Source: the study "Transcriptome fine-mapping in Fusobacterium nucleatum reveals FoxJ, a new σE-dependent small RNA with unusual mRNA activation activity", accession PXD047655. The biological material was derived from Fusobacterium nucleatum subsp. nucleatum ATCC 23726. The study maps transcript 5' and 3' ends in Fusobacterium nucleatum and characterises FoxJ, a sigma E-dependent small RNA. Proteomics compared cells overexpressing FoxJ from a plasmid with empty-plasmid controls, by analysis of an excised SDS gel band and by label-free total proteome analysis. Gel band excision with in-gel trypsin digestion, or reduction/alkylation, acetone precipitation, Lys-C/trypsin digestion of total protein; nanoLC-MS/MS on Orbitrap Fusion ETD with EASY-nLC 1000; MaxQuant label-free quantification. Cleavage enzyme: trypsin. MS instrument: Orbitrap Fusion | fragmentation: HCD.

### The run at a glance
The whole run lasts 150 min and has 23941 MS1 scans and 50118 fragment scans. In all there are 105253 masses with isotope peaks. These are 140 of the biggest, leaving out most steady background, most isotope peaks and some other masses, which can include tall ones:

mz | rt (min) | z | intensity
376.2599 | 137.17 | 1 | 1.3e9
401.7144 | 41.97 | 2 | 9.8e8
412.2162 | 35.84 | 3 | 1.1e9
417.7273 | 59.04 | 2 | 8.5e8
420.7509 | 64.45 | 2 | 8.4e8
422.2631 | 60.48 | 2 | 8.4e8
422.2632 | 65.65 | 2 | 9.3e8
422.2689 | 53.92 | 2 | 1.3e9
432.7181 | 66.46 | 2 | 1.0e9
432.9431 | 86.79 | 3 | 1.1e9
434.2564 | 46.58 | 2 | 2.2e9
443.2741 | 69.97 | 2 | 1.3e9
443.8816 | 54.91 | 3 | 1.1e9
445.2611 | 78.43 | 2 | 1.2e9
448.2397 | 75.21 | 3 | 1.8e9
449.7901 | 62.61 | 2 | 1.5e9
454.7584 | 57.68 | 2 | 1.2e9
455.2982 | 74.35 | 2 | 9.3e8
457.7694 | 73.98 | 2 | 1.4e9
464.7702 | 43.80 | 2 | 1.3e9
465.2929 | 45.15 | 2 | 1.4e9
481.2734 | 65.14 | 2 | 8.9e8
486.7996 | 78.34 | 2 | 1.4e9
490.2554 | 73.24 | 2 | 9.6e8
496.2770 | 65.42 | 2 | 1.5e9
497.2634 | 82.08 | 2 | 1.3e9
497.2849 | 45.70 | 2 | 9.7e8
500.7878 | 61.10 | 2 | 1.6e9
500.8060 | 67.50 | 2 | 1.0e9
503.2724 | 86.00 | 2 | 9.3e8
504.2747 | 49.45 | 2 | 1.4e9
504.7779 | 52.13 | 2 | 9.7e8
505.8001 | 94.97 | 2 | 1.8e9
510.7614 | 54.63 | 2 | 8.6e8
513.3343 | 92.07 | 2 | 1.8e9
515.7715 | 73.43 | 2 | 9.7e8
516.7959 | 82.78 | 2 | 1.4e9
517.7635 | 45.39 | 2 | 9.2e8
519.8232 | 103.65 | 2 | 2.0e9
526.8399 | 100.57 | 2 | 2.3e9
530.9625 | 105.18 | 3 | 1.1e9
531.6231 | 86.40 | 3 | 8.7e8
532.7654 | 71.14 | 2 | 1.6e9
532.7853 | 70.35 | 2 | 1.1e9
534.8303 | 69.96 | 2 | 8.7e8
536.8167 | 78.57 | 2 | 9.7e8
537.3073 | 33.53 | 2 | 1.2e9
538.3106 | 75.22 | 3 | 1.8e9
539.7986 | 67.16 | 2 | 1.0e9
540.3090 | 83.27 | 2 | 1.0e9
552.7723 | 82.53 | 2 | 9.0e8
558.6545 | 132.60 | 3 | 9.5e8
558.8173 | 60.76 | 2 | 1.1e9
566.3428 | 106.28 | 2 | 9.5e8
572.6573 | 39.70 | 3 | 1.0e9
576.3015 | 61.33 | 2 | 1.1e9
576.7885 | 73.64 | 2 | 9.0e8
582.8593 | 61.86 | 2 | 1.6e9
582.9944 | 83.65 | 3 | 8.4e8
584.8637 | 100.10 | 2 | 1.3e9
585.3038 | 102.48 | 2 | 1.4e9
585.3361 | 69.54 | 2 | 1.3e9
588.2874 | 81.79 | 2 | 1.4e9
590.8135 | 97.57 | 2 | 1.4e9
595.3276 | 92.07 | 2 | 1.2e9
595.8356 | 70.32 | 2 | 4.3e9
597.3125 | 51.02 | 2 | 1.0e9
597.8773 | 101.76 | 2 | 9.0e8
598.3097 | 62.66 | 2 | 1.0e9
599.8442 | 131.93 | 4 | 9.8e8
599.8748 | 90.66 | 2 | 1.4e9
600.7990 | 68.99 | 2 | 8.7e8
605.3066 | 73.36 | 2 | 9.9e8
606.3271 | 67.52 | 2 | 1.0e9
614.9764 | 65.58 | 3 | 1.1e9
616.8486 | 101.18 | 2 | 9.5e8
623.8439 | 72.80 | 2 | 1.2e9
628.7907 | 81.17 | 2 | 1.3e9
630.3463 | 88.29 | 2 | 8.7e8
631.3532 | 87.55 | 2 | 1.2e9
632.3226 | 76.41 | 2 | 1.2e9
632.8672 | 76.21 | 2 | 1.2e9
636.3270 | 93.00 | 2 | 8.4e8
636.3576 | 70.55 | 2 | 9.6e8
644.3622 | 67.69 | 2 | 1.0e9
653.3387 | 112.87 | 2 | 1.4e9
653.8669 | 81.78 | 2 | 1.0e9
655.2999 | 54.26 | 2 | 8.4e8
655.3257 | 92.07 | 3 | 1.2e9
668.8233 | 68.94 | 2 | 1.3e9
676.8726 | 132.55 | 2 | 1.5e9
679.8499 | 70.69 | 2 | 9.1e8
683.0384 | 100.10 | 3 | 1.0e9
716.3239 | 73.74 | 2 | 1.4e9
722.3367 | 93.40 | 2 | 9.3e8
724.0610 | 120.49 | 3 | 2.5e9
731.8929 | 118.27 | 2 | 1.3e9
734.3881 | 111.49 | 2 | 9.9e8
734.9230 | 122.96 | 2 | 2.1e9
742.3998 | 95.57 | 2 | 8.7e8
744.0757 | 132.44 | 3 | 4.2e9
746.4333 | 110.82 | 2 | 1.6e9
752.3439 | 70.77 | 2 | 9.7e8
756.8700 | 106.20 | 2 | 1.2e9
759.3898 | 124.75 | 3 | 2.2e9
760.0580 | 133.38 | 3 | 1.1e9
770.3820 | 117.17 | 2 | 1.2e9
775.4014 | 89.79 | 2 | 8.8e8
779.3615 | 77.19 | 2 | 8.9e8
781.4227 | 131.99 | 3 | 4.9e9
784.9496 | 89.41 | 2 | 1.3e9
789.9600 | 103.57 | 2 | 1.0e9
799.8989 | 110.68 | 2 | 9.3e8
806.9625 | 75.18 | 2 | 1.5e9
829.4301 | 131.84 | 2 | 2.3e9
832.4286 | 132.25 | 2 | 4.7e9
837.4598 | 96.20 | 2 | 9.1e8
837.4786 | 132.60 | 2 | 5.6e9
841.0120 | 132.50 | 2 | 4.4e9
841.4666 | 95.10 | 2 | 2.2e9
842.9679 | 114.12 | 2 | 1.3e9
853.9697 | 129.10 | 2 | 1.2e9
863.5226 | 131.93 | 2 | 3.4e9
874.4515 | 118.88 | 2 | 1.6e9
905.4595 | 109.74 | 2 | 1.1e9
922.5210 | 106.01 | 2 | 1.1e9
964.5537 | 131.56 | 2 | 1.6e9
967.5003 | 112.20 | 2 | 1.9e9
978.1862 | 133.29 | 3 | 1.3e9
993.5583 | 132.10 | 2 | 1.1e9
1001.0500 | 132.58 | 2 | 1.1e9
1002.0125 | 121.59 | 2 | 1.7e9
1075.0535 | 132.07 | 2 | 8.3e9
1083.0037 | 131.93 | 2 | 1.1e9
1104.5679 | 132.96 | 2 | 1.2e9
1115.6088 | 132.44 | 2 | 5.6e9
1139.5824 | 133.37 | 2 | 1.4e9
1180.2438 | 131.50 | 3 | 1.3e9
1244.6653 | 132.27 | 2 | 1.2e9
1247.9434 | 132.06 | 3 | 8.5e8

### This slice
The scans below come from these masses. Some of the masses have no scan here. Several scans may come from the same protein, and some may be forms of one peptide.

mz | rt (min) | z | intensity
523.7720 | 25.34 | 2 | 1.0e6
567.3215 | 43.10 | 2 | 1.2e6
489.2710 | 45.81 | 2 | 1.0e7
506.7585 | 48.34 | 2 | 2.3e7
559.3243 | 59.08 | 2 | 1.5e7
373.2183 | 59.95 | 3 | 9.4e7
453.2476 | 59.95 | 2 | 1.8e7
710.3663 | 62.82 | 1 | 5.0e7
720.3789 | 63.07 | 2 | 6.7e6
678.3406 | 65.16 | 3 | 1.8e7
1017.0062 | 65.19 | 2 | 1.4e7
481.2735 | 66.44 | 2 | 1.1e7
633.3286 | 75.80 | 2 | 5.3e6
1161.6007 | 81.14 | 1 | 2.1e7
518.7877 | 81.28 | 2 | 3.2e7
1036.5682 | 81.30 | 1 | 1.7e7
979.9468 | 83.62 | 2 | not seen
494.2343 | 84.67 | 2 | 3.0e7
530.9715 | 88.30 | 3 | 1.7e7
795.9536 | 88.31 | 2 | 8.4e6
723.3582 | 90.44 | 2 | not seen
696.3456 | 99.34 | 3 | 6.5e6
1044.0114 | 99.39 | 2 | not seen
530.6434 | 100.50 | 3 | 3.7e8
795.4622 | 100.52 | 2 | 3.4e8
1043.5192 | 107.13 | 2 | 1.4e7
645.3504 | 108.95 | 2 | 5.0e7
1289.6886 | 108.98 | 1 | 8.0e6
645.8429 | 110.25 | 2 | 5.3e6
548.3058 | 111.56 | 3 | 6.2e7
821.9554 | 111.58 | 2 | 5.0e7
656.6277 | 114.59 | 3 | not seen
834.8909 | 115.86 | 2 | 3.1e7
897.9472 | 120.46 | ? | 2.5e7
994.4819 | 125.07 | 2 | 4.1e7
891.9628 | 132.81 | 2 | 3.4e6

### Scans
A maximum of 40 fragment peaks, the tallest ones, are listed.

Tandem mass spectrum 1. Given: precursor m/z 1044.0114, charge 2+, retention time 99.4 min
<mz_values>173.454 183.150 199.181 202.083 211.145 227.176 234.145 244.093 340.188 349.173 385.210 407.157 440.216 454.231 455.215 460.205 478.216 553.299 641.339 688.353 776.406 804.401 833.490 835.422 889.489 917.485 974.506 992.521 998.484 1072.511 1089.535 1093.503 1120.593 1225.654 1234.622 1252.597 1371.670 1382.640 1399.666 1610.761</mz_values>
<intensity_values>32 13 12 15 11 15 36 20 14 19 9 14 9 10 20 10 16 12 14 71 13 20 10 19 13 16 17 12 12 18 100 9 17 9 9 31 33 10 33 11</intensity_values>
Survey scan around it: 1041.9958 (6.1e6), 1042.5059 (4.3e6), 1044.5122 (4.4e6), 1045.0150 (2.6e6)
Call: RDGGAIAYLGN[+0.9840]YFPLEDSK
ID confidence: 99%
From: Small ribosomal subunit protein bS16 (rpsP, Q8RDV8)
Ions assigned:
234.145,y2
349.173,y3
478.216,y4
688.353,y6
835.422,y7
998.484,y8
641.339,b7
804.401,b8
917.485,b9
974.506,b10
1089.535,b11
1252.597,b12
1399.666,b13
460.205,y4-H2O
1072.511,b11-NH3
1382.640,b13-NH3
776.406,a8
889.489,a9
1371.670,a13
183.150,PL-CO internal
211.145,PL internal
340.188,PLE internal
455.215,PLED internal

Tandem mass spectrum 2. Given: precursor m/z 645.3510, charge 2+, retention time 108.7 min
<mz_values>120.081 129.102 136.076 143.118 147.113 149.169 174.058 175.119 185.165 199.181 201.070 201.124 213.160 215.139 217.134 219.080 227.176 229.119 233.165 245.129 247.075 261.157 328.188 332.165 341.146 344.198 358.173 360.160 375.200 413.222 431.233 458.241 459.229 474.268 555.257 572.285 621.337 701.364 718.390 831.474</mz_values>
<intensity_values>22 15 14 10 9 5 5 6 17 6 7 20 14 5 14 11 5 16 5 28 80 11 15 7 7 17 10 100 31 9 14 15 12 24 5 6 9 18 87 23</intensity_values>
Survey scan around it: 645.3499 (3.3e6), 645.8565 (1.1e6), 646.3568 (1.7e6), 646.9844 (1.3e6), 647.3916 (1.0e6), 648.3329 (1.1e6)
Call: MDLVIPFVNNK
ID confidence: 99%
From: Lipoprotein (HMPREF0397_0096, D5RA61)
Ions assigned:
147.113,y1
261.157,y2
375.200,y3
474.268,y4
621.337,y5
718.390,y6
831.474,y7
247.075,b2
360.160,b3
459.229,b4
129.102,y1-H2O
358.173,y3-NH3
701.364,y6-NH3
219.080,a2
332.165,a3
431.233,a4
185.165,LV-CO internal
201.124,DL-CO internal
213.160,LV internal
217.134,PF-CO internal
229.119,DL internal
245.129,PF internal
328.188,DLV internal
344.198,PFV internal
458.241,PFVN internal
572.285,PFVNN internal
120.081,imm. F

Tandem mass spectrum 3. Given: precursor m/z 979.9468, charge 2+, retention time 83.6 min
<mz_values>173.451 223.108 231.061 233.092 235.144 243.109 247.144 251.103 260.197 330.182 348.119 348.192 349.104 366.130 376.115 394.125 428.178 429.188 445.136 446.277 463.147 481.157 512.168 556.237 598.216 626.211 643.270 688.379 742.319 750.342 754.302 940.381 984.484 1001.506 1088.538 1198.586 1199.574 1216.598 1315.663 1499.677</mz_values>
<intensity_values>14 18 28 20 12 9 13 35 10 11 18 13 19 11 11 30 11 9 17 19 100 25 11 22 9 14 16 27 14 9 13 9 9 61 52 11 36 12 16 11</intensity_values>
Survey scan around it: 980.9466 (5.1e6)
Call: DDYSYVQSPTDNQWIK
ID confidence: 99%
From: Lipoprotein (HMPREF0397_0096, D5RA61)
Ions assigned:
260.197,y2
446.277,y3
688.379,y5
1001.506,y8
1088.538,y9
1216.598,y10
1315.663,y11
231.061,b2
394.125,b3
481.157,b4
984.484,y8-NH3
1198.586,y10-H2O
1199.574,y10-NH3
376.115,b3-H2O
463.147,b4-H2O
626.211,b5-H2O
366.130,a3
223.108,YS-CO internal
233.092,YS-H2O internal
243.109,NQ internal
251.103,YS internal
428.178,PTDN internal
429.188,NQW internal
556.237,PTDNQ internal
742.319,PTDNQW internal

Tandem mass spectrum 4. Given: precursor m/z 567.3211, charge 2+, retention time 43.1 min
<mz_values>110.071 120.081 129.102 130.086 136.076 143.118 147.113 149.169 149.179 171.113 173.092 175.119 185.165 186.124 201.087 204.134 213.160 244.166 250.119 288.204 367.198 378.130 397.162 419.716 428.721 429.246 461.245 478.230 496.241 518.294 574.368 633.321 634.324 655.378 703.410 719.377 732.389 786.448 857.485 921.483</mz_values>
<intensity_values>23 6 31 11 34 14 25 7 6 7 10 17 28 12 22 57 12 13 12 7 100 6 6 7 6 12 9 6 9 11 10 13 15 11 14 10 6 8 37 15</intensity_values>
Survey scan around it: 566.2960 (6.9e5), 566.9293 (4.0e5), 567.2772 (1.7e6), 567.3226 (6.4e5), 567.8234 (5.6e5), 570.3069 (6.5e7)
Call: IVAM[+15.9949]EALSKR
ID confidence: 75%
Alternative assignments: LVAM[+15.9949]EALSKR, probability 15%
The sequence fits with Ile and with Leu.
From: Small ribosomal subunit protein bS16 (rpsP, Q8RDV8)
Ions assigned for the leading candidate:
175.119,y1
574.368,y5
703.410,y6
921.483,y8
461.245,y8 2+
213.160,b2
786.448,y7-CH4SO
857.485,y8-CH4SO
429.246,y8-CH4SO 2+
185.165,a2

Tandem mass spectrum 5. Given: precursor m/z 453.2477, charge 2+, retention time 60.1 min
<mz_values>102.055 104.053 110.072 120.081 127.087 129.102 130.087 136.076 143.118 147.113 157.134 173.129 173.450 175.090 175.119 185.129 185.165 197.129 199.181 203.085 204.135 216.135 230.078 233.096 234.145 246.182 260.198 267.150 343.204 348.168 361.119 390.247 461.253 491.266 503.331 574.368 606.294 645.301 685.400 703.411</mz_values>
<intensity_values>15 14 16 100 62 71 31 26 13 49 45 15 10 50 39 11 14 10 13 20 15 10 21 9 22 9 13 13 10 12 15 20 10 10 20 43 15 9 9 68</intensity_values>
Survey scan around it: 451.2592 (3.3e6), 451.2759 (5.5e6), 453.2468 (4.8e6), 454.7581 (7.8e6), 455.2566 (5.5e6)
Call: AMEALSKR
ID confidence: 99%
From: Small ribosomal subunit protein bS16 (rpsP, Q8RDV8)
Ions assigned:
175.119,y1
390.247,y3
503.331,y4
574.368,y5
703.411,y6
203.085,b2
685.400,y6-H2O
343.204,y6-H2O 2+
175.090,a2
102.055,imm. E
104.053,imm. M

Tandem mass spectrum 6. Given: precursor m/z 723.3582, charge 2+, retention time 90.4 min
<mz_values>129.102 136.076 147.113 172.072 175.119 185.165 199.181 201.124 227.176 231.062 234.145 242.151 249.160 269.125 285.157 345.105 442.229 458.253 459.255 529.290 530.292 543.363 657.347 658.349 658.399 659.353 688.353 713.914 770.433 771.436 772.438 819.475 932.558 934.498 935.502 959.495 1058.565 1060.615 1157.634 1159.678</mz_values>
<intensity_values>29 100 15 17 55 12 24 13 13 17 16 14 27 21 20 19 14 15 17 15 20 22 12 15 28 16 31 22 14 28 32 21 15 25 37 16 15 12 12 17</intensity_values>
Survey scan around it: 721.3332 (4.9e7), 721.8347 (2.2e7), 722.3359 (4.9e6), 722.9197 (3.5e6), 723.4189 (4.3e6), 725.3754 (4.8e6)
Call: YLGNYFPLEDSK
ID confidence: 40%
From: Small ribosomal subunit protein bS16 (rpsP, Q8RDV8), if the peptide is right
Ions assigned:
147.113,y1
234.145,y2
688.353,y6
129.102,y1-H2O
249.160,a2
285.157,LGN internal
136.076,imm. Y

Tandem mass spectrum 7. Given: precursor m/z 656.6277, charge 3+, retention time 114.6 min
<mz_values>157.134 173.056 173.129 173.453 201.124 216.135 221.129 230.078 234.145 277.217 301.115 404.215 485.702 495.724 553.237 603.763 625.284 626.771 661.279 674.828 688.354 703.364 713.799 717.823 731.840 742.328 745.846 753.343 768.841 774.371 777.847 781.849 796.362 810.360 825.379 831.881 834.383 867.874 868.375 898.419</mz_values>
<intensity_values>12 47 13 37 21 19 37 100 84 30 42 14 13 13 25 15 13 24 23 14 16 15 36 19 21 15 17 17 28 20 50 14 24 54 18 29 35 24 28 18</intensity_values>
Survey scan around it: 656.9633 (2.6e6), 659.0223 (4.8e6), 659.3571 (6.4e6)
Call: DGGAIAYLGNYFPLEDSK + a calcium ion in place of two protons (+37.947 Da) (site open)
ID confidence: 35%
From: Small ribosomal subunit protein bS16 (rpsP, Q8RDV8), if the peptide is right
Ions assigned:
234.145,y2
742.328,y12 2+
777.847,y13 2+
834.383,y14 2+
898.419,y16 2+
173.056,b2
230.078,b3
301.115,b4
216.135,y2-H2O
768.841,y13-H2O 2+
825.379,y14-H2O 2+

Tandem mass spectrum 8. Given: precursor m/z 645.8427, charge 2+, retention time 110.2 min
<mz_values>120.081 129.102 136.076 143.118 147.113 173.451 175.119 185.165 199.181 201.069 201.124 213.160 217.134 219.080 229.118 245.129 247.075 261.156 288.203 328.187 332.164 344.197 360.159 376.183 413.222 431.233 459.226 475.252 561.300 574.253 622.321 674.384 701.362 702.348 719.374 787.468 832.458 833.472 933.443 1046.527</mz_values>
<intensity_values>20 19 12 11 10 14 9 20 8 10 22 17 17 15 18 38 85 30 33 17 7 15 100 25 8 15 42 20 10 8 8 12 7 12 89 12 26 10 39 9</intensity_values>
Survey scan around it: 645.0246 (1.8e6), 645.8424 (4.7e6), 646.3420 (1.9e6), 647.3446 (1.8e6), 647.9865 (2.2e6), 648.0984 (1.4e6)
Compared with scan 2, the neutral mass is about 0.98 Da heavier. Shared peaks include that scan's b2, b3, b4, y1 and y2. Moved by the same mass: that scan's y3 to 376.183, y4 to 475.252, y5 to 622.321, y6 to 719.374, y7 to 832.458.
Call: MDLVIPFVN[+0.9840]NK
ID confidence: 95%
From: Lipoprotein (HMPREF0397_0096, D5RA61)
Ions assigned:
147.113,y1
261.156,y2
376.183,y3
475.252,y4
622.321,y5
719.374,y6
832.458,y7
247.075,b2
360.159,b3
459.226,b4
129.102,y1-H2O
702.348,y6-NH3
219.080,a2
332.164,a3
431.233,a4
185.165,LV-CO internal
201.124,DL-CO internal
213.160,LV internal
217.134,PF-CO internal
229.118,DL internal
245.129,PF internal
328.187,DLV internal
344.197,PFV internal
120.081,imm. F

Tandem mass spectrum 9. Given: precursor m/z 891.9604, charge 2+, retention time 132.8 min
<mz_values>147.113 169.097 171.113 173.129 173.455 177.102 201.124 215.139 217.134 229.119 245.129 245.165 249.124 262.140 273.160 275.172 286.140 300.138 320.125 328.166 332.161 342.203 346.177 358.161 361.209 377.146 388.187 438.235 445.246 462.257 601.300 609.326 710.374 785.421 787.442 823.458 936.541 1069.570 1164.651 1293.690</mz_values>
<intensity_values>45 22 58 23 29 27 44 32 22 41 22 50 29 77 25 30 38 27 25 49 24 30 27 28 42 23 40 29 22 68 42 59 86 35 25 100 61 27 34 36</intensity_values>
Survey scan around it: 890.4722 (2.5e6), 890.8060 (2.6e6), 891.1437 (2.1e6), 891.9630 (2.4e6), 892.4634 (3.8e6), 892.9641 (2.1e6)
Call: GLDGFEDLILTFTVDK
ID confidence: 99%
From: Lipoprotein (HMPREF0397_0096, D5RA61)
Ions assigned:
147.113,y1
262.140,y2
361.209,y3
462.257,y4
609.326,y5
710.374,y6
823.458,y7
936.541,y8
1164.651,y10
1293.690,y11
171.113,b2
286.140,b3
173.129,TV-CO internal
201.124,TV internal
215.139,LT internal
229.119,LD internal
249.124,TF internal
320.125,DGF internal
342.203,DLI internal
358.161,EDL internal

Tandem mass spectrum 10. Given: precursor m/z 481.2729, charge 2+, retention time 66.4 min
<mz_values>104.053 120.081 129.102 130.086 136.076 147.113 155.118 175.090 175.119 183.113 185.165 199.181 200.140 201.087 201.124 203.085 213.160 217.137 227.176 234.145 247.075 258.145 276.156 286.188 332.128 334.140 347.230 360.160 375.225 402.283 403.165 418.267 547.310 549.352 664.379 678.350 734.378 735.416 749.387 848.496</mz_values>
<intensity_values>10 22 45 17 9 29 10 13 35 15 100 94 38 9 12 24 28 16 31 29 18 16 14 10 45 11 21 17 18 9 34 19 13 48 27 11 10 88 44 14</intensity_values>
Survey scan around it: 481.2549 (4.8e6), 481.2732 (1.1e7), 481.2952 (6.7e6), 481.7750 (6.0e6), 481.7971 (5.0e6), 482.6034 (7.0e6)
Call: IVAMEALSK
ID confidence: 85%
Alternative assignments: LVAMEALSK, probability 15%
The sequence fits with Ile and with Leu.
From: Small ribosomal subunit protein bS16 (rpsP, Q8RDV8)
Ions assigned for the leading candidate:
147.113,y1
234.145,y2
347.230,y3
418.267,y4
547.310,y5
678.350,y6
749.387,y7
213.160,b2
129.102,y1-H2O
130.086,y1-NH3
201.124,y4-NH3 2+
185.165,a2
332.128,AME internal
403.165,AMEA internal
104.053,imm. M

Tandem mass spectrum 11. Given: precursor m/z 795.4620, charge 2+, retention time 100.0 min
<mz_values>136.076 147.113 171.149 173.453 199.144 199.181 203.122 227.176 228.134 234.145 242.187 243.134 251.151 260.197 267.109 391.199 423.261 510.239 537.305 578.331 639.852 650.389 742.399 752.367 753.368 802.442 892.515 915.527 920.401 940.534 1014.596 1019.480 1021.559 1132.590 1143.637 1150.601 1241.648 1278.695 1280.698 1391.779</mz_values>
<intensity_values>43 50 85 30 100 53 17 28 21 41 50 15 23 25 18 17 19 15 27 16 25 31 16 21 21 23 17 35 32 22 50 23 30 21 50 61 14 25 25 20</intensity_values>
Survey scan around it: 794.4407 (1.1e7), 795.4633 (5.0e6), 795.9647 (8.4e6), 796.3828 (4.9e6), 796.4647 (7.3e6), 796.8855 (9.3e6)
Call: VVLKEEEILNYLK
ID confidence: 99%
From: Small ribosomal subunit protein bS16 (rpsP, Q8RDV8)
Ions assigned:
147.113,y1
260.197,y2
423.261,y3
537.305,y4
650.389,y5
892.515,y7
1021.559,y8
1150.601,y9
1278.695,y10
639.852,y10 2+
1391.779,y11
199.144,b2
940.534,b8
242.187,y2-H2O
1132.590,y9-H2O
171.149,a2
199.181,IL-CO internal
227.176,IL internal
228.134,LN internal
243.134,EI internal
391.199,LNY internal
136.076,imm. Y

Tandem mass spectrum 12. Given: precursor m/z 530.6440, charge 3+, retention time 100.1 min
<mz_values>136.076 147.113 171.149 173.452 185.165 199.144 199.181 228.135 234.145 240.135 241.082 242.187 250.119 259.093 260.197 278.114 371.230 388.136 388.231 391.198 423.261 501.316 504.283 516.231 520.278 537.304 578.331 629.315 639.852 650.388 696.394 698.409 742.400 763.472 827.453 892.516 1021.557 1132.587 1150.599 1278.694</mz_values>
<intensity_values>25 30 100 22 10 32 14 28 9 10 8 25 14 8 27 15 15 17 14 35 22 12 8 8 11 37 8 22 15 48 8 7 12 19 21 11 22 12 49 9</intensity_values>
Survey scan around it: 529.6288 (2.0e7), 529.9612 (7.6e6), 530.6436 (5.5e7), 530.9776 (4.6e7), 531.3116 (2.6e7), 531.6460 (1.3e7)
The same neutral mass as scan 11, at another charge and at about the same time. Recurring here: that scan's y3, y4, y5, y7, y8, y9, y10 and y10 2+.
Call: VVLKEEEILNYLK
ID confidence: 99%
From: Small ribosomal subunit protein bS16 (rpsP, Q8RDV8)
Ions assigned:
147.113,y1
260.197,y2
423.261,y3
537.304,y4
650.388,y5
763.472,y6
892.516,y7
1021.557,y8
1150.599,y9
1278.694,y10
639.852,y10 2+
696.394,y11 2+
199.144,b2
698.409,b6
827.453,b7
242.187,y2-H2O
520.278,y4-NH3
1132.587,y9-H2O
171.149,a2
228.135,LN internal
241.082,EE-H2O internal
250.119,NY-CO internal
259.093,EE internal
278.114,NY internal
371.230,LKE internal
388.136,EEE internal
391.198,LNY internal
504.283,ILNY internal
516.231,KEEE internal
136.076,imm. Y

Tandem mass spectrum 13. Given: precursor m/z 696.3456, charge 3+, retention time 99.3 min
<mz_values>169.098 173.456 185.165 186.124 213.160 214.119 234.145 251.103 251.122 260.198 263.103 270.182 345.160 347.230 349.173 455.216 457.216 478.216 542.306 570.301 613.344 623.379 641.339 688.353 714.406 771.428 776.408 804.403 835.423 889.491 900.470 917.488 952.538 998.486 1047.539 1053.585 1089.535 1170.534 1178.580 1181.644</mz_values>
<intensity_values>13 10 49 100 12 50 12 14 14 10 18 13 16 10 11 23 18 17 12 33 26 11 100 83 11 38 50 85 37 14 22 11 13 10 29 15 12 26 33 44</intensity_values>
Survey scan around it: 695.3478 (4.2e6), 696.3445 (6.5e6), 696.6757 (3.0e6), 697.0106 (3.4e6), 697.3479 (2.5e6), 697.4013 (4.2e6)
Same neutral mass as scan 1, in a different charge state and at about the same time. The peaks in common include scan 1's b9, b11, y2, y3, y4, y6, y7 and y8.
Call: RDGGAIAYLGN[+0.9840]YFPLEDSK
ID confidence: 95%
From: Small ribosomal subunit protein bS16 (rpsP, Q8RDV8)
Ions assigned:
234.145,y2
349.173,y3
478.216,y4
688.353,y6
835.423,y7
998.486,y8
1170.534,y10
457.216,b5
570.301,b6
641.339,b7
804.403,b8
917.488,b9
1089.535,b11
542.306,a6
613.344,a7
776.408,a8
889.491,a9
455.216,PLED internal

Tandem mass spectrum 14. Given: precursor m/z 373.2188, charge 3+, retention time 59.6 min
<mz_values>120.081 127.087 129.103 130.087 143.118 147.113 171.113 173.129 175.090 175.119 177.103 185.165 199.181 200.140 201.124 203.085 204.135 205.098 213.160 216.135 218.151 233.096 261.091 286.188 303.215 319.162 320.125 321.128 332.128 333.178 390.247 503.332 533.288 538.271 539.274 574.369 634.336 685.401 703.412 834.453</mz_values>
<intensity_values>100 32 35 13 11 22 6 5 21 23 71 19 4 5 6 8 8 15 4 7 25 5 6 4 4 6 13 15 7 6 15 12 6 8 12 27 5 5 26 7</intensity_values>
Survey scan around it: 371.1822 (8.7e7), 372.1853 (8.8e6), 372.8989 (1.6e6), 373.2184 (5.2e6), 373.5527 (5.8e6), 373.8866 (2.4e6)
Against scan 10, the neutral mass is about 156.10 Da heavier. The peaks in common include that scan's b2. Moved by the same mass: that scan's y1 to 303.215 (y2 here), y2 to 390.247 (y3 here), y3 to 503.332 (y4 here), y4 to 574.369 (y5 here), y5 to 703.412 (y6 here).
Call: IVAMEALSKR
ID confidence: 85%
Alternative assignments: LVAMEALSKR, probability 15%
The sequence fits with Ile and with Leu.
From: Small ribosomal subunit protein bS16 (rpsP, Q8RDV8)
Ions assigned for the leading candidate:
175.119,y1
303.215,y2
390.247,y3
503.332,y4
574.369,y5
703.412,y6
834.453,y7
213.160,b2
286.188,y2-NH3
685.401,y6-H2O
185.165,a2
332.128,AME internal

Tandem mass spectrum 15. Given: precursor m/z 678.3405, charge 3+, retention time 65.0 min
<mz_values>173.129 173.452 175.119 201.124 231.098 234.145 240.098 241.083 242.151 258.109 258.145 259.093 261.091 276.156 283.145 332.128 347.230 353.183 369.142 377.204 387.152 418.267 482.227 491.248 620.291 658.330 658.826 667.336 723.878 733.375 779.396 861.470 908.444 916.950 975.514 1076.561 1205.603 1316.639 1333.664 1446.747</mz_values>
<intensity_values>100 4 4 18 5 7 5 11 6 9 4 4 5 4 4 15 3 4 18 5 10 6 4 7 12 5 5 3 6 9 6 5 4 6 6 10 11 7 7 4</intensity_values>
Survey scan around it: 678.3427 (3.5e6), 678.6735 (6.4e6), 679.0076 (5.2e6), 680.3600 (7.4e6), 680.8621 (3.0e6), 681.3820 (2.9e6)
Call: SIEEQLQETNKIENTEK
ID confidence: 99%
From: Lipoprotein (HMPREF0397_0096, D5RA61)
Ions assigned:
276.156,y2
377.204,y3
491.248,y4
620.291,y5
733.375,y6
861.470,y7
975.514,y8
1076.561,y9
1205.603,y10
1333.664,y11
667.336,y11 2+
1446.747,y12
723.878,y12 2+
916.950,y15 2+
201.124,b2
258.145,y2-H2O
1316.639,y11-NH3
658.330,y11-H2O 2+
658.826,y11-NH3 2+
779.396,y13-NH3 2+
908.444,y15-NH3 2+
173.129,a2
231.098,ET internal
240.098,EQ-H2O internal
241.083,EE-H2O internal
242.151,QL internal
258.109,EQ internal
259.093,EE internal
369.142,EEQ-H2O internal
387.152,EEQ internal

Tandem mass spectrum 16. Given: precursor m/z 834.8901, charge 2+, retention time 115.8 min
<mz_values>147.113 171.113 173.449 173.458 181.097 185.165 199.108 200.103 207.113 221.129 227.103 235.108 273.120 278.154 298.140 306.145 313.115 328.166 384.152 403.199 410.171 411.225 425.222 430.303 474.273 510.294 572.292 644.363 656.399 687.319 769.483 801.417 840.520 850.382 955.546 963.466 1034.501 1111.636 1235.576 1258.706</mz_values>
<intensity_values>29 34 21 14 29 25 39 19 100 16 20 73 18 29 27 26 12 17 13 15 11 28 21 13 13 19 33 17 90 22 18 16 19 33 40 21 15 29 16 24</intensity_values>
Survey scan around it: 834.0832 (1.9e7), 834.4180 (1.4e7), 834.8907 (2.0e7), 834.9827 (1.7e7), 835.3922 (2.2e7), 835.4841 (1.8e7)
Call: AYAQSNALYDFFMK
ID confidence: 99%
From: Lipoprotein (HMPREF0397_0096, D5RA61)
Ions assigned:
147.113,y1
278.154,y2
425.222,y3
572.292,y4
687.319,y5
850.382,y6
963.466,y7
1034.501,y8
1235.576,y10
235.108,b2
306.145,b3
207.113,a2
273.120,SNA internal
410.171,DFF internal

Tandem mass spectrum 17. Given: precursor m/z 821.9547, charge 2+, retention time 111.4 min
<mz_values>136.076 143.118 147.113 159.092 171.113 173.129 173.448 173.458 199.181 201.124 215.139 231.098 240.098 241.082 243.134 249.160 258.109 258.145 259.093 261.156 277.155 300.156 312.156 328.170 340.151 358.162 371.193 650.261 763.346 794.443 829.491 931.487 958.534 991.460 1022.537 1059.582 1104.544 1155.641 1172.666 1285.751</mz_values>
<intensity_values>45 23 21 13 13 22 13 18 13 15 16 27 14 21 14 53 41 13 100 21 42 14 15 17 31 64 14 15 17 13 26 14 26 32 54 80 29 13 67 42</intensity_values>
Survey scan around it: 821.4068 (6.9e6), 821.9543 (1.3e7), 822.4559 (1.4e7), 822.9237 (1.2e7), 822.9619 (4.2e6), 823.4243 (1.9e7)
Call: EEVLLTEIRDALNK
ID confidence: 99%
From: Large-conductance mechanosensitive channel (mscL, Q8RFE0)
Ions assigned:
147.113,y1
261.156,y2
829.491,y7
958.534,y8
1059.582,y9
1172.666,y10
1285.751,y11
259.093,b2
358.162,b3
1155.641,y10-NH3
241.082,b2-H2O
340.151,b3-H2O
231.098,a2
215.139,LT internal
243.134,EI internal
300.156,DAL internal

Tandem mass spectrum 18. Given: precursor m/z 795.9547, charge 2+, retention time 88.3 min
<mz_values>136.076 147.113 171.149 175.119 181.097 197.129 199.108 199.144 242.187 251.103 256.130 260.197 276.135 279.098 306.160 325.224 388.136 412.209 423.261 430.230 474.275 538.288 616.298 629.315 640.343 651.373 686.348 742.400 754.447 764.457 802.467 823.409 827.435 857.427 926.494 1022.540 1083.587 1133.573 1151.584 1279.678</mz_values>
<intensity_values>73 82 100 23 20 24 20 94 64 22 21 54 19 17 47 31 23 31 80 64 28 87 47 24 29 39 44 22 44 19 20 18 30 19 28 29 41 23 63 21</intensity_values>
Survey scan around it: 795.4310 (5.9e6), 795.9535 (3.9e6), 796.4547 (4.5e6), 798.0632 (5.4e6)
Compared with scan 12, this peptide measures about 0.98 Da heavier. The peaks in common include that scan's b2, y1, y2 and y3. Moved by the same mass: scan 12's y4 to 538.288, y5 to 651.373, y6 to 764.457, y8 to 1022.540, y9 to 1151.584.
Call: VVLKEEEILN[+0.9840]YLK
ID confidence: 99%
From: Small ribosomal subunit protein bS16 (rpsP, Q8RDV8)
Ions assigned:
147.113,y1
260.197,y2
423.261,y3
538.288,y4
651.373,y5
764.457,y6
1022.540,y8
1151.584,y9
1279.678,y10
640.343,y10 2+
199.144,b2
242.187,y2-H2O
1133.573,y9-H2O
171.149,a2
251.103,N[+0.9840]Y-CO internal
279.098,N[+0.9840]Y internal
388.136,EEE internal
136.076,imm. Y

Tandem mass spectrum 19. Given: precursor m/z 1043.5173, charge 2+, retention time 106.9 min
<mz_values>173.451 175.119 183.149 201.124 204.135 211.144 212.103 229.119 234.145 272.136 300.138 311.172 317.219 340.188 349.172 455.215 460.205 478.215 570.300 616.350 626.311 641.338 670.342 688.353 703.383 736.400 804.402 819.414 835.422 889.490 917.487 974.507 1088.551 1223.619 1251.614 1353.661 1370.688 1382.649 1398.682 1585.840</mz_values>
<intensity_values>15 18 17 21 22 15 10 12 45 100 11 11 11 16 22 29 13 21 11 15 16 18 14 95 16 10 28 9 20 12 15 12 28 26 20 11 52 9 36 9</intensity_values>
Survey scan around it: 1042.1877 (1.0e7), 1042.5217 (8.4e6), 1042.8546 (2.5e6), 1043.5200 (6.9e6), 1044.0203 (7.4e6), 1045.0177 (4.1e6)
Against scan 1, the neutral mass is about 0.99 Da lighter. The peaks in common include that scan's b8, b9, b10, y2, y3, y4, y6 and y7. Shifted by that mass: that scan's b11 to 1088.551, b12 to 1251.614, b13 to 1398.682.
Call: RDGGAIAYLGNYFPLEDSK
ID confidence: 99%
From: Small ribosomal subunit protein bS16 (rpsP, Q8RDV8)
Ions assigned:
234.145,y2
349.172,y3
478.215,y4
688.353,y6
835.422,y7
272.136,b2
570.300,b6
641.338,b7
804.402,b8
917.487,b9
974.507,b10
1088.551,b11
1251.614,b12
626.311,b12 2+
1398.682,b13
460.205,y4-H2O
670.342,y6-H2O
889.490,a9
1223.619,a12
1370.688,a13
183.149,PL-CO internal
211.144,PL internal
340.188,PLE internal
455.215,PLED internal

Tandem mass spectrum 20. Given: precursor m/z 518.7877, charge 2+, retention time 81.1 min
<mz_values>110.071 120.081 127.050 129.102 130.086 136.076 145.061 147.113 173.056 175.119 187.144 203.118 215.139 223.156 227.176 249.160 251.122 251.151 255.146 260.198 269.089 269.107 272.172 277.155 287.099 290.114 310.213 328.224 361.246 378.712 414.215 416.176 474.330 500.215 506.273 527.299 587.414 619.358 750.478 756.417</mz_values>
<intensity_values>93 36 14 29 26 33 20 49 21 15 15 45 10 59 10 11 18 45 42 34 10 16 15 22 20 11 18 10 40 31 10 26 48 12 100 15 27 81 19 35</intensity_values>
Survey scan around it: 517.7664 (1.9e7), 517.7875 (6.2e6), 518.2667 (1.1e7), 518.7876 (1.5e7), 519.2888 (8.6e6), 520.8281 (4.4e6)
Call: DGNYLLTIK
ID confidence: 99%
From: Lipoprotein (HMPREF0397_0096, D5RA61)
Ions assigned:
147.113,y1
260.198,y2
361.246,y3
474.330,y4
587.414,y5
750.478,y6
173.056,b2
287.099,b3
129.102,y1-H2O
130.086,y1-NH3
269.089,b3-H2O
145.061,a2
310.213,LLT-H2O internal
328.224,LLT internal
136.076,imm. Y
Probably co-isolated: FMHISFPR/2 at m/z 517.77, with y1 175.119, y2 272.172, b3 416.176, y4 506.273, y5 619.358, y6 756.417

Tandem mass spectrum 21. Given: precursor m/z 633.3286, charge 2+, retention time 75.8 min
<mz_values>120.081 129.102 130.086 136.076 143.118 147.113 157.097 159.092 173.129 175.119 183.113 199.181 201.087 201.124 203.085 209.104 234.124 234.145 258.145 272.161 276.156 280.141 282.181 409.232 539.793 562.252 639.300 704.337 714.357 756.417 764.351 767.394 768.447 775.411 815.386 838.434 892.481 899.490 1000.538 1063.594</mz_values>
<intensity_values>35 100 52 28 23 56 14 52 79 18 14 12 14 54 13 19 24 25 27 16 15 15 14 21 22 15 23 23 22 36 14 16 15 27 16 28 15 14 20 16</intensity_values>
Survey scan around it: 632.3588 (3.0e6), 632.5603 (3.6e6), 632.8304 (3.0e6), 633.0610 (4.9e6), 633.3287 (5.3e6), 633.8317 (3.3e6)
Call: AGLWAKFEESK
ID confidence: 99%
From: Small ribosomal subunit protein bS16 (rpsP, Q8RDV8)
Ions assigned:
147.113,y1
234.145,y2
639.300,y5
767.394,y6
838.434,y7
129.102,y1-H2O
130.086,y1-NH3
756.417,b7-H2O
120.081,imm. F
159.092,imm. W

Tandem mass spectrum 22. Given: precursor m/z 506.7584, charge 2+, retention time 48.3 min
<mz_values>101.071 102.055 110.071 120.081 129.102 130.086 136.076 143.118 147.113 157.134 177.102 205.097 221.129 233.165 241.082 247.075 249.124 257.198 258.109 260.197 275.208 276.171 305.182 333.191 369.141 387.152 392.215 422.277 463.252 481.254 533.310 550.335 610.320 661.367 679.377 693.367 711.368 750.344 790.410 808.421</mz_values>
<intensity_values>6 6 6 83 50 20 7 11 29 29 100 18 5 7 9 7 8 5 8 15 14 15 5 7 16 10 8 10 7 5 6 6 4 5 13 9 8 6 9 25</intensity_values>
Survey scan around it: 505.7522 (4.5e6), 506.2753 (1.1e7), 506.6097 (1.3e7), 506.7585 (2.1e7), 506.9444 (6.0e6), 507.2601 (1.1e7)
Call: GFEEQFKK
ID confidence: 99%
From: Lipoprotein (HMPREF0397_0096, D5RA61)
Ions assigned:
147.113,y1
275.208,y2
422.277,y3
550.335,y4
679.377,y5
808.421,y6
205.097,b2
129.102,y1-H2O
130.086,y1-NH3
257.198,y2-H2O
533.310,y4-NH3
661.367,y5-H2O
790.410,y6-H2O
177.102,a2
258.109,EQ internal
276.171,FK internal
369.141,EEQ-H2O internal
387.152,EEQ internal
101.071,imm. Q
102.055,imm. E
120.081,imm. F

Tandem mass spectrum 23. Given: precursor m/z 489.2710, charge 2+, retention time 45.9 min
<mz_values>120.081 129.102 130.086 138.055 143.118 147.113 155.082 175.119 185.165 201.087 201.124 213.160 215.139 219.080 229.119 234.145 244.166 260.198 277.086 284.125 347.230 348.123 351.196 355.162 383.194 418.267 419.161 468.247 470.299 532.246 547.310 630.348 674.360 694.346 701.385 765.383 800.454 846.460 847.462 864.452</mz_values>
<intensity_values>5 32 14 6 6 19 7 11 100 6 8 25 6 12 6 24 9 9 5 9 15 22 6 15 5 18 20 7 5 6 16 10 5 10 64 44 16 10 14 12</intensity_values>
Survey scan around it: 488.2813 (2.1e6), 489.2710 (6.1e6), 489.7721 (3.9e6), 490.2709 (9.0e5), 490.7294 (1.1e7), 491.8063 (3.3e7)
Against scan 10, this peptide measures about 16.00 Da heavier. The peaks in common include that scan's b2, y1, y2, y3, y4 and y5. Shifted by that mass: that scan's y6 to 694.346, y7 to 765.383.
Call: IVAM[+15.9949]EALSK
ID confidence: 85%
Alternative assignments: LVAM[+15.9949]EALSK, probability 15%
The sequence fits with Ile and with Leu.
From: Small ribosomal subunit protein bS16 (rpsP, Q8RDV8)
Ions assigned for the leading candidate:
147.113,y1
234.145,y2
347.230,y3
418.267,y4
547.310,y5
694.346,y6
765.383,y7
383.194,y7 2+
864.452,y8
213.160,b2
129.102,y1-H2O
130.086,y1-NH3
201.124,y4-NH3 2+
630.348,y6-CH4SO
701.385,y7-CH4SO
351.196,y7-CH4SO 2+
800.454,y8-CH4SO
185.165,a2
201.087,EA internal
219.080,AM[+15.9949] internal
277.086,M[+15.9949]E internal
348.123,AM[+15.9949]E internal
419.161,AM[+15.9949]EA internal

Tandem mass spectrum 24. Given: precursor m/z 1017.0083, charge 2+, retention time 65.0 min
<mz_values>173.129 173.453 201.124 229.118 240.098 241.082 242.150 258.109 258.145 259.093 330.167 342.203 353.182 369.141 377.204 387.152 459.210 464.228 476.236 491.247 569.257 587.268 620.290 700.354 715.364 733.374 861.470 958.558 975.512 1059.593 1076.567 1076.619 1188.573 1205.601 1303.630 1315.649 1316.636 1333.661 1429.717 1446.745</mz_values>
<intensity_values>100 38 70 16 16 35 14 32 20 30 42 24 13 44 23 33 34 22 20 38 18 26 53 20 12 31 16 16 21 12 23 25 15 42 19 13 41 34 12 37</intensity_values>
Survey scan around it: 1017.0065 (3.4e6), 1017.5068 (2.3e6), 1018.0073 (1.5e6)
Same neutral mass as scan 15, in a different charge state and at about the same time. The peaks in common include scan 15's y5, y6, y7, y8, y9, y10, y11 and y12.
Call: SIEEQLQETNKIENTEK
ID confidence: 99%
From: Lipoprotein (HMPREF0397_0096, D5RA61)
Ions assigned:
377.204,y3
491.247,y4
620.290,y5
733.374,y6
861.470,y7
975.512,y8
1076.567,y9
1205.601,y10
1333.661,y11
1446.745,y12
201.124,b2
330.167,b3
459.210,b4
587.268,b5
700.354,b6
258.145,y2-H2O
715.364,y6-H2O
1188.573,y10-NH3
1315.649,y11-H2O
1316.636,y11-NH3
1429.717,y12-NH3
569.257,b5-H2O
173.129,a2
240.098,EQ-H2O internal
241.082,EE-H2O internal
242.150,QL internal
258.109,EQ internal
259.093,EE internal
369.141,EEQ-H2O internal
387.152,EEQ internal

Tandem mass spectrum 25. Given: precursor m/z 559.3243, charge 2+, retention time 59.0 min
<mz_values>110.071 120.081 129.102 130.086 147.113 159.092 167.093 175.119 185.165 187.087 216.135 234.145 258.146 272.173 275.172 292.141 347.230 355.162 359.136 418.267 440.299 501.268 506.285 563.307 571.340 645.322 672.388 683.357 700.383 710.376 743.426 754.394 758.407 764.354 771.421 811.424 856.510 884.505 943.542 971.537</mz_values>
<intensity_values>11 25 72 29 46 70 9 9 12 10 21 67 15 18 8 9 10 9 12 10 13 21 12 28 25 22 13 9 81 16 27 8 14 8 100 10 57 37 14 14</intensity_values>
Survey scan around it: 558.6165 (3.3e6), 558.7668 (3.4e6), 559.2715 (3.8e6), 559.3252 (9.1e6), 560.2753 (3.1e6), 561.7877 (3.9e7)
Relative to scan 10, this peptide measures about 156.10 Da heavier. Shared peaks include scan 10's y1, y2, y3 and y4.
Call: RIVAMEALSK
ID confidence: 80%
Alternative assignments: RLVAMEALSK, probability 20%
The sequence fits with Ile and with Leu.
From: Small ribosomal subunit protein bS16 (rpsP, Q8RDV8)
Ions assigned for the leading candidate:
147.113,y1
234.145,y2
347.230,y3
418.267,y4
440.299,b4
571.340,b5
700.383,b6
771.421,b7
884.505,b8
971.537,b9
129.102,y1-H2O
130.086,y1-NH3
216.135,y2-H2O
683.357,b6-NH3
754.394,b7-NH3
672.388,a6
743.426,a7
856.510,a8
943.542,a9

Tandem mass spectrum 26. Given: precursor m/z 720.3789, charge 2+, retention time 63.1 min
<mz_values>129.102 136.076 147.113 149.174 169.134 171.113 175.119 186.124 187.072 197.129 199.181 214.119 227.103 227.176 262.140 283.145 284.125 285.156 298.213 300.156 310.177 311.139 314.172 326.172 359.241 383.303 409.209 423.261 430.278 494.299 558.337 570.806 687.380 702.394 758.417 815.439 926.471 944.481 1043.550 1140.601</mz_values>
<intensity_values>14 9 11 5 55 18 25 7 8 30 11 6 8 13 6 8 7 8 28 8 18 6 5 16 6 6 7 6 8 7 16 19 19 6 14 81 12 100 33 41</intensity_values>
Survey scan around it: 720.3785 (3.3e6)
Call: LGEPVEGAEQAAIR
ID confidence: 99%
From: Large-conductance mechanosensitive channel (mscL, Q8RFE0)
Ions assigned:
175.119,y1
359.241,y3
430.278,y4
558.337,y5
687.380,y6
758.417,y7
815.439,y8
944.481,y9
1043.550,y10
1140.601,y11
570.806,y11 2+
171.113,b2
300.156,b3
926.471,y9-H2O
169.134,PV-CO internal
187.072,GE internal
197.129,PV internal
227.103,EP internal
284.125,GEP internal
326.172,EPV internal

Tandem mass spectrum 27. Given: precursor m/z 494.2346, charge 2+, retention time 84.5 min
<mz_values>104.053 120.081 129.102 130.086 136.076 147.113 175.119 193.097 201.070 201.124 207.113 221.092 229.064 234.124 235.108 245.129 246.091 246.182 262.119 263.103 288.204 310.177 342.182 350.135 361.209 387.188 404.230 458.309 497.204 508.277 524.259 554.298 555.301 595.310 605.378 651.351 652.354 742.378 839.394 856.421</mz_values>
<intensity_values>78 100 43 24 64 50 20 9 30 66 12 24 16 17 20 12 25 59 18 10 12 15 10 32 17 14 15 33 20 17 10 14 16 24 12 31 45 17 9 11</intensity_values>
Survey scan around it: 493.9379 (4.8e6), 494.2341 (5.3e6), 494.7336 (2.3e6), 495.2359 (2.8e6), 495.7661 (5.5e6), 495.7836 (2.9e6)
Call: MNFSFDVK
ID confidence: 99%
From: Lipoprotein (HMPREF0397_0096, D5RA61)
Ions assigned:
147.113,y1
246.182,y2
361.209,y3
508.277,y4
595.310,y5
742.378,y6
856.421,y7
246.091,b2
129.102,y1-H2O
130.086,y1-NH3
839.394,y7-NH3
229.064,b2-NH3
207.113,FS-CO internal
234.124,NF-CO internal
235.108,FS internal
262.119,NF internal
263.103,FD internal
350.135,SFD internal
497.204,FSFD internal
104.053,imm. M
120.081,imm. F

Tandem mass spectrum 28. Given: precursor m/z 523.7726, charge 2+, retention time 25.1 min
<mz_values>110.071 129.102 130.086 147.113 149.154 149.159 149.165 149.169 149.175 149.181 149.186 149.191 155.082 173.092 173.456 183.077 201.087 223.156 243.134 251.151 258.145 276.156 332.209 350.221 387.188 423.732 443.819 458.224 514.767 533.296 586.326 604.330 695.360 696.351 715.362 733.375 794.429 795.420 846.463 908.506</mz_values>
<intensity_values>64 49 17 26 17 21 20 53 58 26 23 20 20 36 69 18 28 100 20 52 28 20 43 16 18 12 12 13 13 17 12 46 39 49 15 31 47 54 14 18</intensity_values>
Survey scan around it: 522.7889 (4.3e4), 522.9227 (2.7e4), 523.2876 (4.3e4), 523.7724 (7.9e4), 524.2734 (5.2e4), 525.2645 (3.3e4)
Call: EALEAKEEK
ID confidence: 99%
From: Lipoprotein (HMPREF0397_0096, D5RA61)
Ions assigned:
147.113,y1
276.156,y2
533.296,y4
604.330,y5
733.375,y6
846.463,y7
423.732,y7 2+
201.087,b2
129.102,y1-H2O
130.086,y1-NH3
258.145,y2-H2O
387.188,y3-H2O
586.326,y5-H2O
715.362,y6-H2O
183.077,b2-H2O
173.092,a2
514.767,precursor-H2O 2+
458.224,EAKE internal

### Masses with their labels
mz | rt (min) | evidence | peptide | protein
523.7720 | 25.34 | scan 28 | EALEAKEEK | Lipoprotein (D5RA61)
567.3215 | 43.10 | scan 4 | IVAM[+15.9949]EALSKR (I or L uncertain) | rpsP
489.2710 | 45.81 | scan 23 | IVAM[+15.9949]EALSK | rpsP
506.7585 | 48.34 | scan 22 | GFEEQFKK | Lipoprotein (D5RA61)
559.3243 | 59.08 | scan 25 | RIVAMEALSK (I or L uncertain) | rpsP
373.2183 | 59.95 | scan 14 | IVAMEALSKR | rpsP
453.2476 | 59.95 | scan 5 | AMEALSKR | rpsP
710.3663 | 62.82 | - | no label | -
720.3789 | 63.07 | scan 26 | LGEPVEGAEQAAIR | mscL
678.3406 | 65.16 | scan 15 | SIEEQLQETNKIENTEK | Lipoprotein (D5RA61)
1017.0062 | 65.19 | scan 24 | SIEEQLQETNKIENTEK | Lipoprotein (D5RA61)
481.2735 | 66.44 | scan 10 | IVAMEALSK | rpsP
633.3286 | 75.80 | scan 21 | AGLWAKFEESK | rpsP
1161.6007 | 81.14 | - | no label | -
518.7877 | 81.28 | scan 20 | DGNYLLTIK | Lipoprotein (D5RA61)
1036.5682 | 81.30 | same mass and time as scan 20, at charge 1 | DGNYLLTIK | Lipoprotein (D5RA61)
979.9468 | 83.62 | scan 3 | DDYSYVQSPTDNQWIK | Lipoprotein (D5RA61)
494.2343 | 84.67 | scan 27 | MNFSFDVK | Lipoprotein (D5RA61)
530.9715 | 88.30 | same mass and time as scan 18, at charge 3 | VVLKEEEILN[+0.9840]YLK | rpsP
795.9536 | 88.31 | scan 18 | VVLKEEEILN[+0.9840]YLK | rpsP
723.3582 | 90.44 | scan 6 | YLGNYFPLEDSK (only a guess) | rpsP, if the peptide is right
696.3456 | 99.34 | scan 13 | RDGGAIAYLGN[+0.9840]YFPLEDSK | rpsP
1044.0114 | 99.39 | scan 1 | RDGGAIAYLGN[+0.9840]YFPLEDSK | rpsP
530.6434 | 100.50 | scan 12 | VVLKEEEILNYLK | rpsP
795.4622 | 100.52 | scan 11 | VVLKEEEILNYLK | rpsP
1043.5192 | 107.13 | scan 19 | RDGGAIAYLGNYFPLEDSK | rpsP
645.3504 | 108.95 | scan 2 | MDLVIPFVNNK | Lipoprotein (D5RA61)
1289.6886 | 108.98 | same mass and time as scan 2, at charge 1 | MDLVIPFVNNK | Lipoprotein (D5RA61)
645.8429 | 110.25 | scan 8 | MDLVIPFVN[+0.9840]NK | Lipoprotein (D5RA61)
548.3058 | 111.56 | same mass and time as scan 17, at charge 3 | EEVLLTEIRDALNK | mscL
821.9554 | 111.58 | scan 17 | EEVLLTEIRDALNK | mscL
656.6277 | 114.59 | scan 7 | DGGAIAYLGNYFPLEDSK, carrying a calcium ion in place of two protons (+37.947 Da) at an undetermined site (only a guess) | rpsP, if the peptide is right
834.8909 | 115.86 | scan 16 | AYAQSNALYDFFMK | Lipoprotein (D5RA61)
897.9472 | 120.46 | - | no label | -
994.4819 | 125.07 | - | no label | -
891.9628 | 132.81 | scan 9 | GLDGFEDLILTFTVDK | Lipoprotein (D5RA61)

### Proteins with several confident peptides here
- Scans 1, 4, 5, 10, 11, 12, 13, 14, 18, 19, 21, 23 and 25: 7 peptides of Small ribosomal subunit protein bS16 (rpsP, Q8RDV8). These scans cover residues 18-59 and 75-85 of its 87 residues. Scans 6 and 7 may belong here too.
- Scans 2, 3, 8, 9, 15, 16, 20, 22, 24, 27 and 28: 9 peptides of Lipoprotein (HMPREF0397_0096, D5RA61). These scans cover residues 86-96, 103-118, 123-144, 155-163, 182-197, 218-225 and 240-265 of its 273 residues.
- Scans 17 and 26: 2 peptides of Large-conductance mechanosensitive channel (mscL, Q8RFE0). These scans cover residues 67-80 and 125-138 of its 142 residues.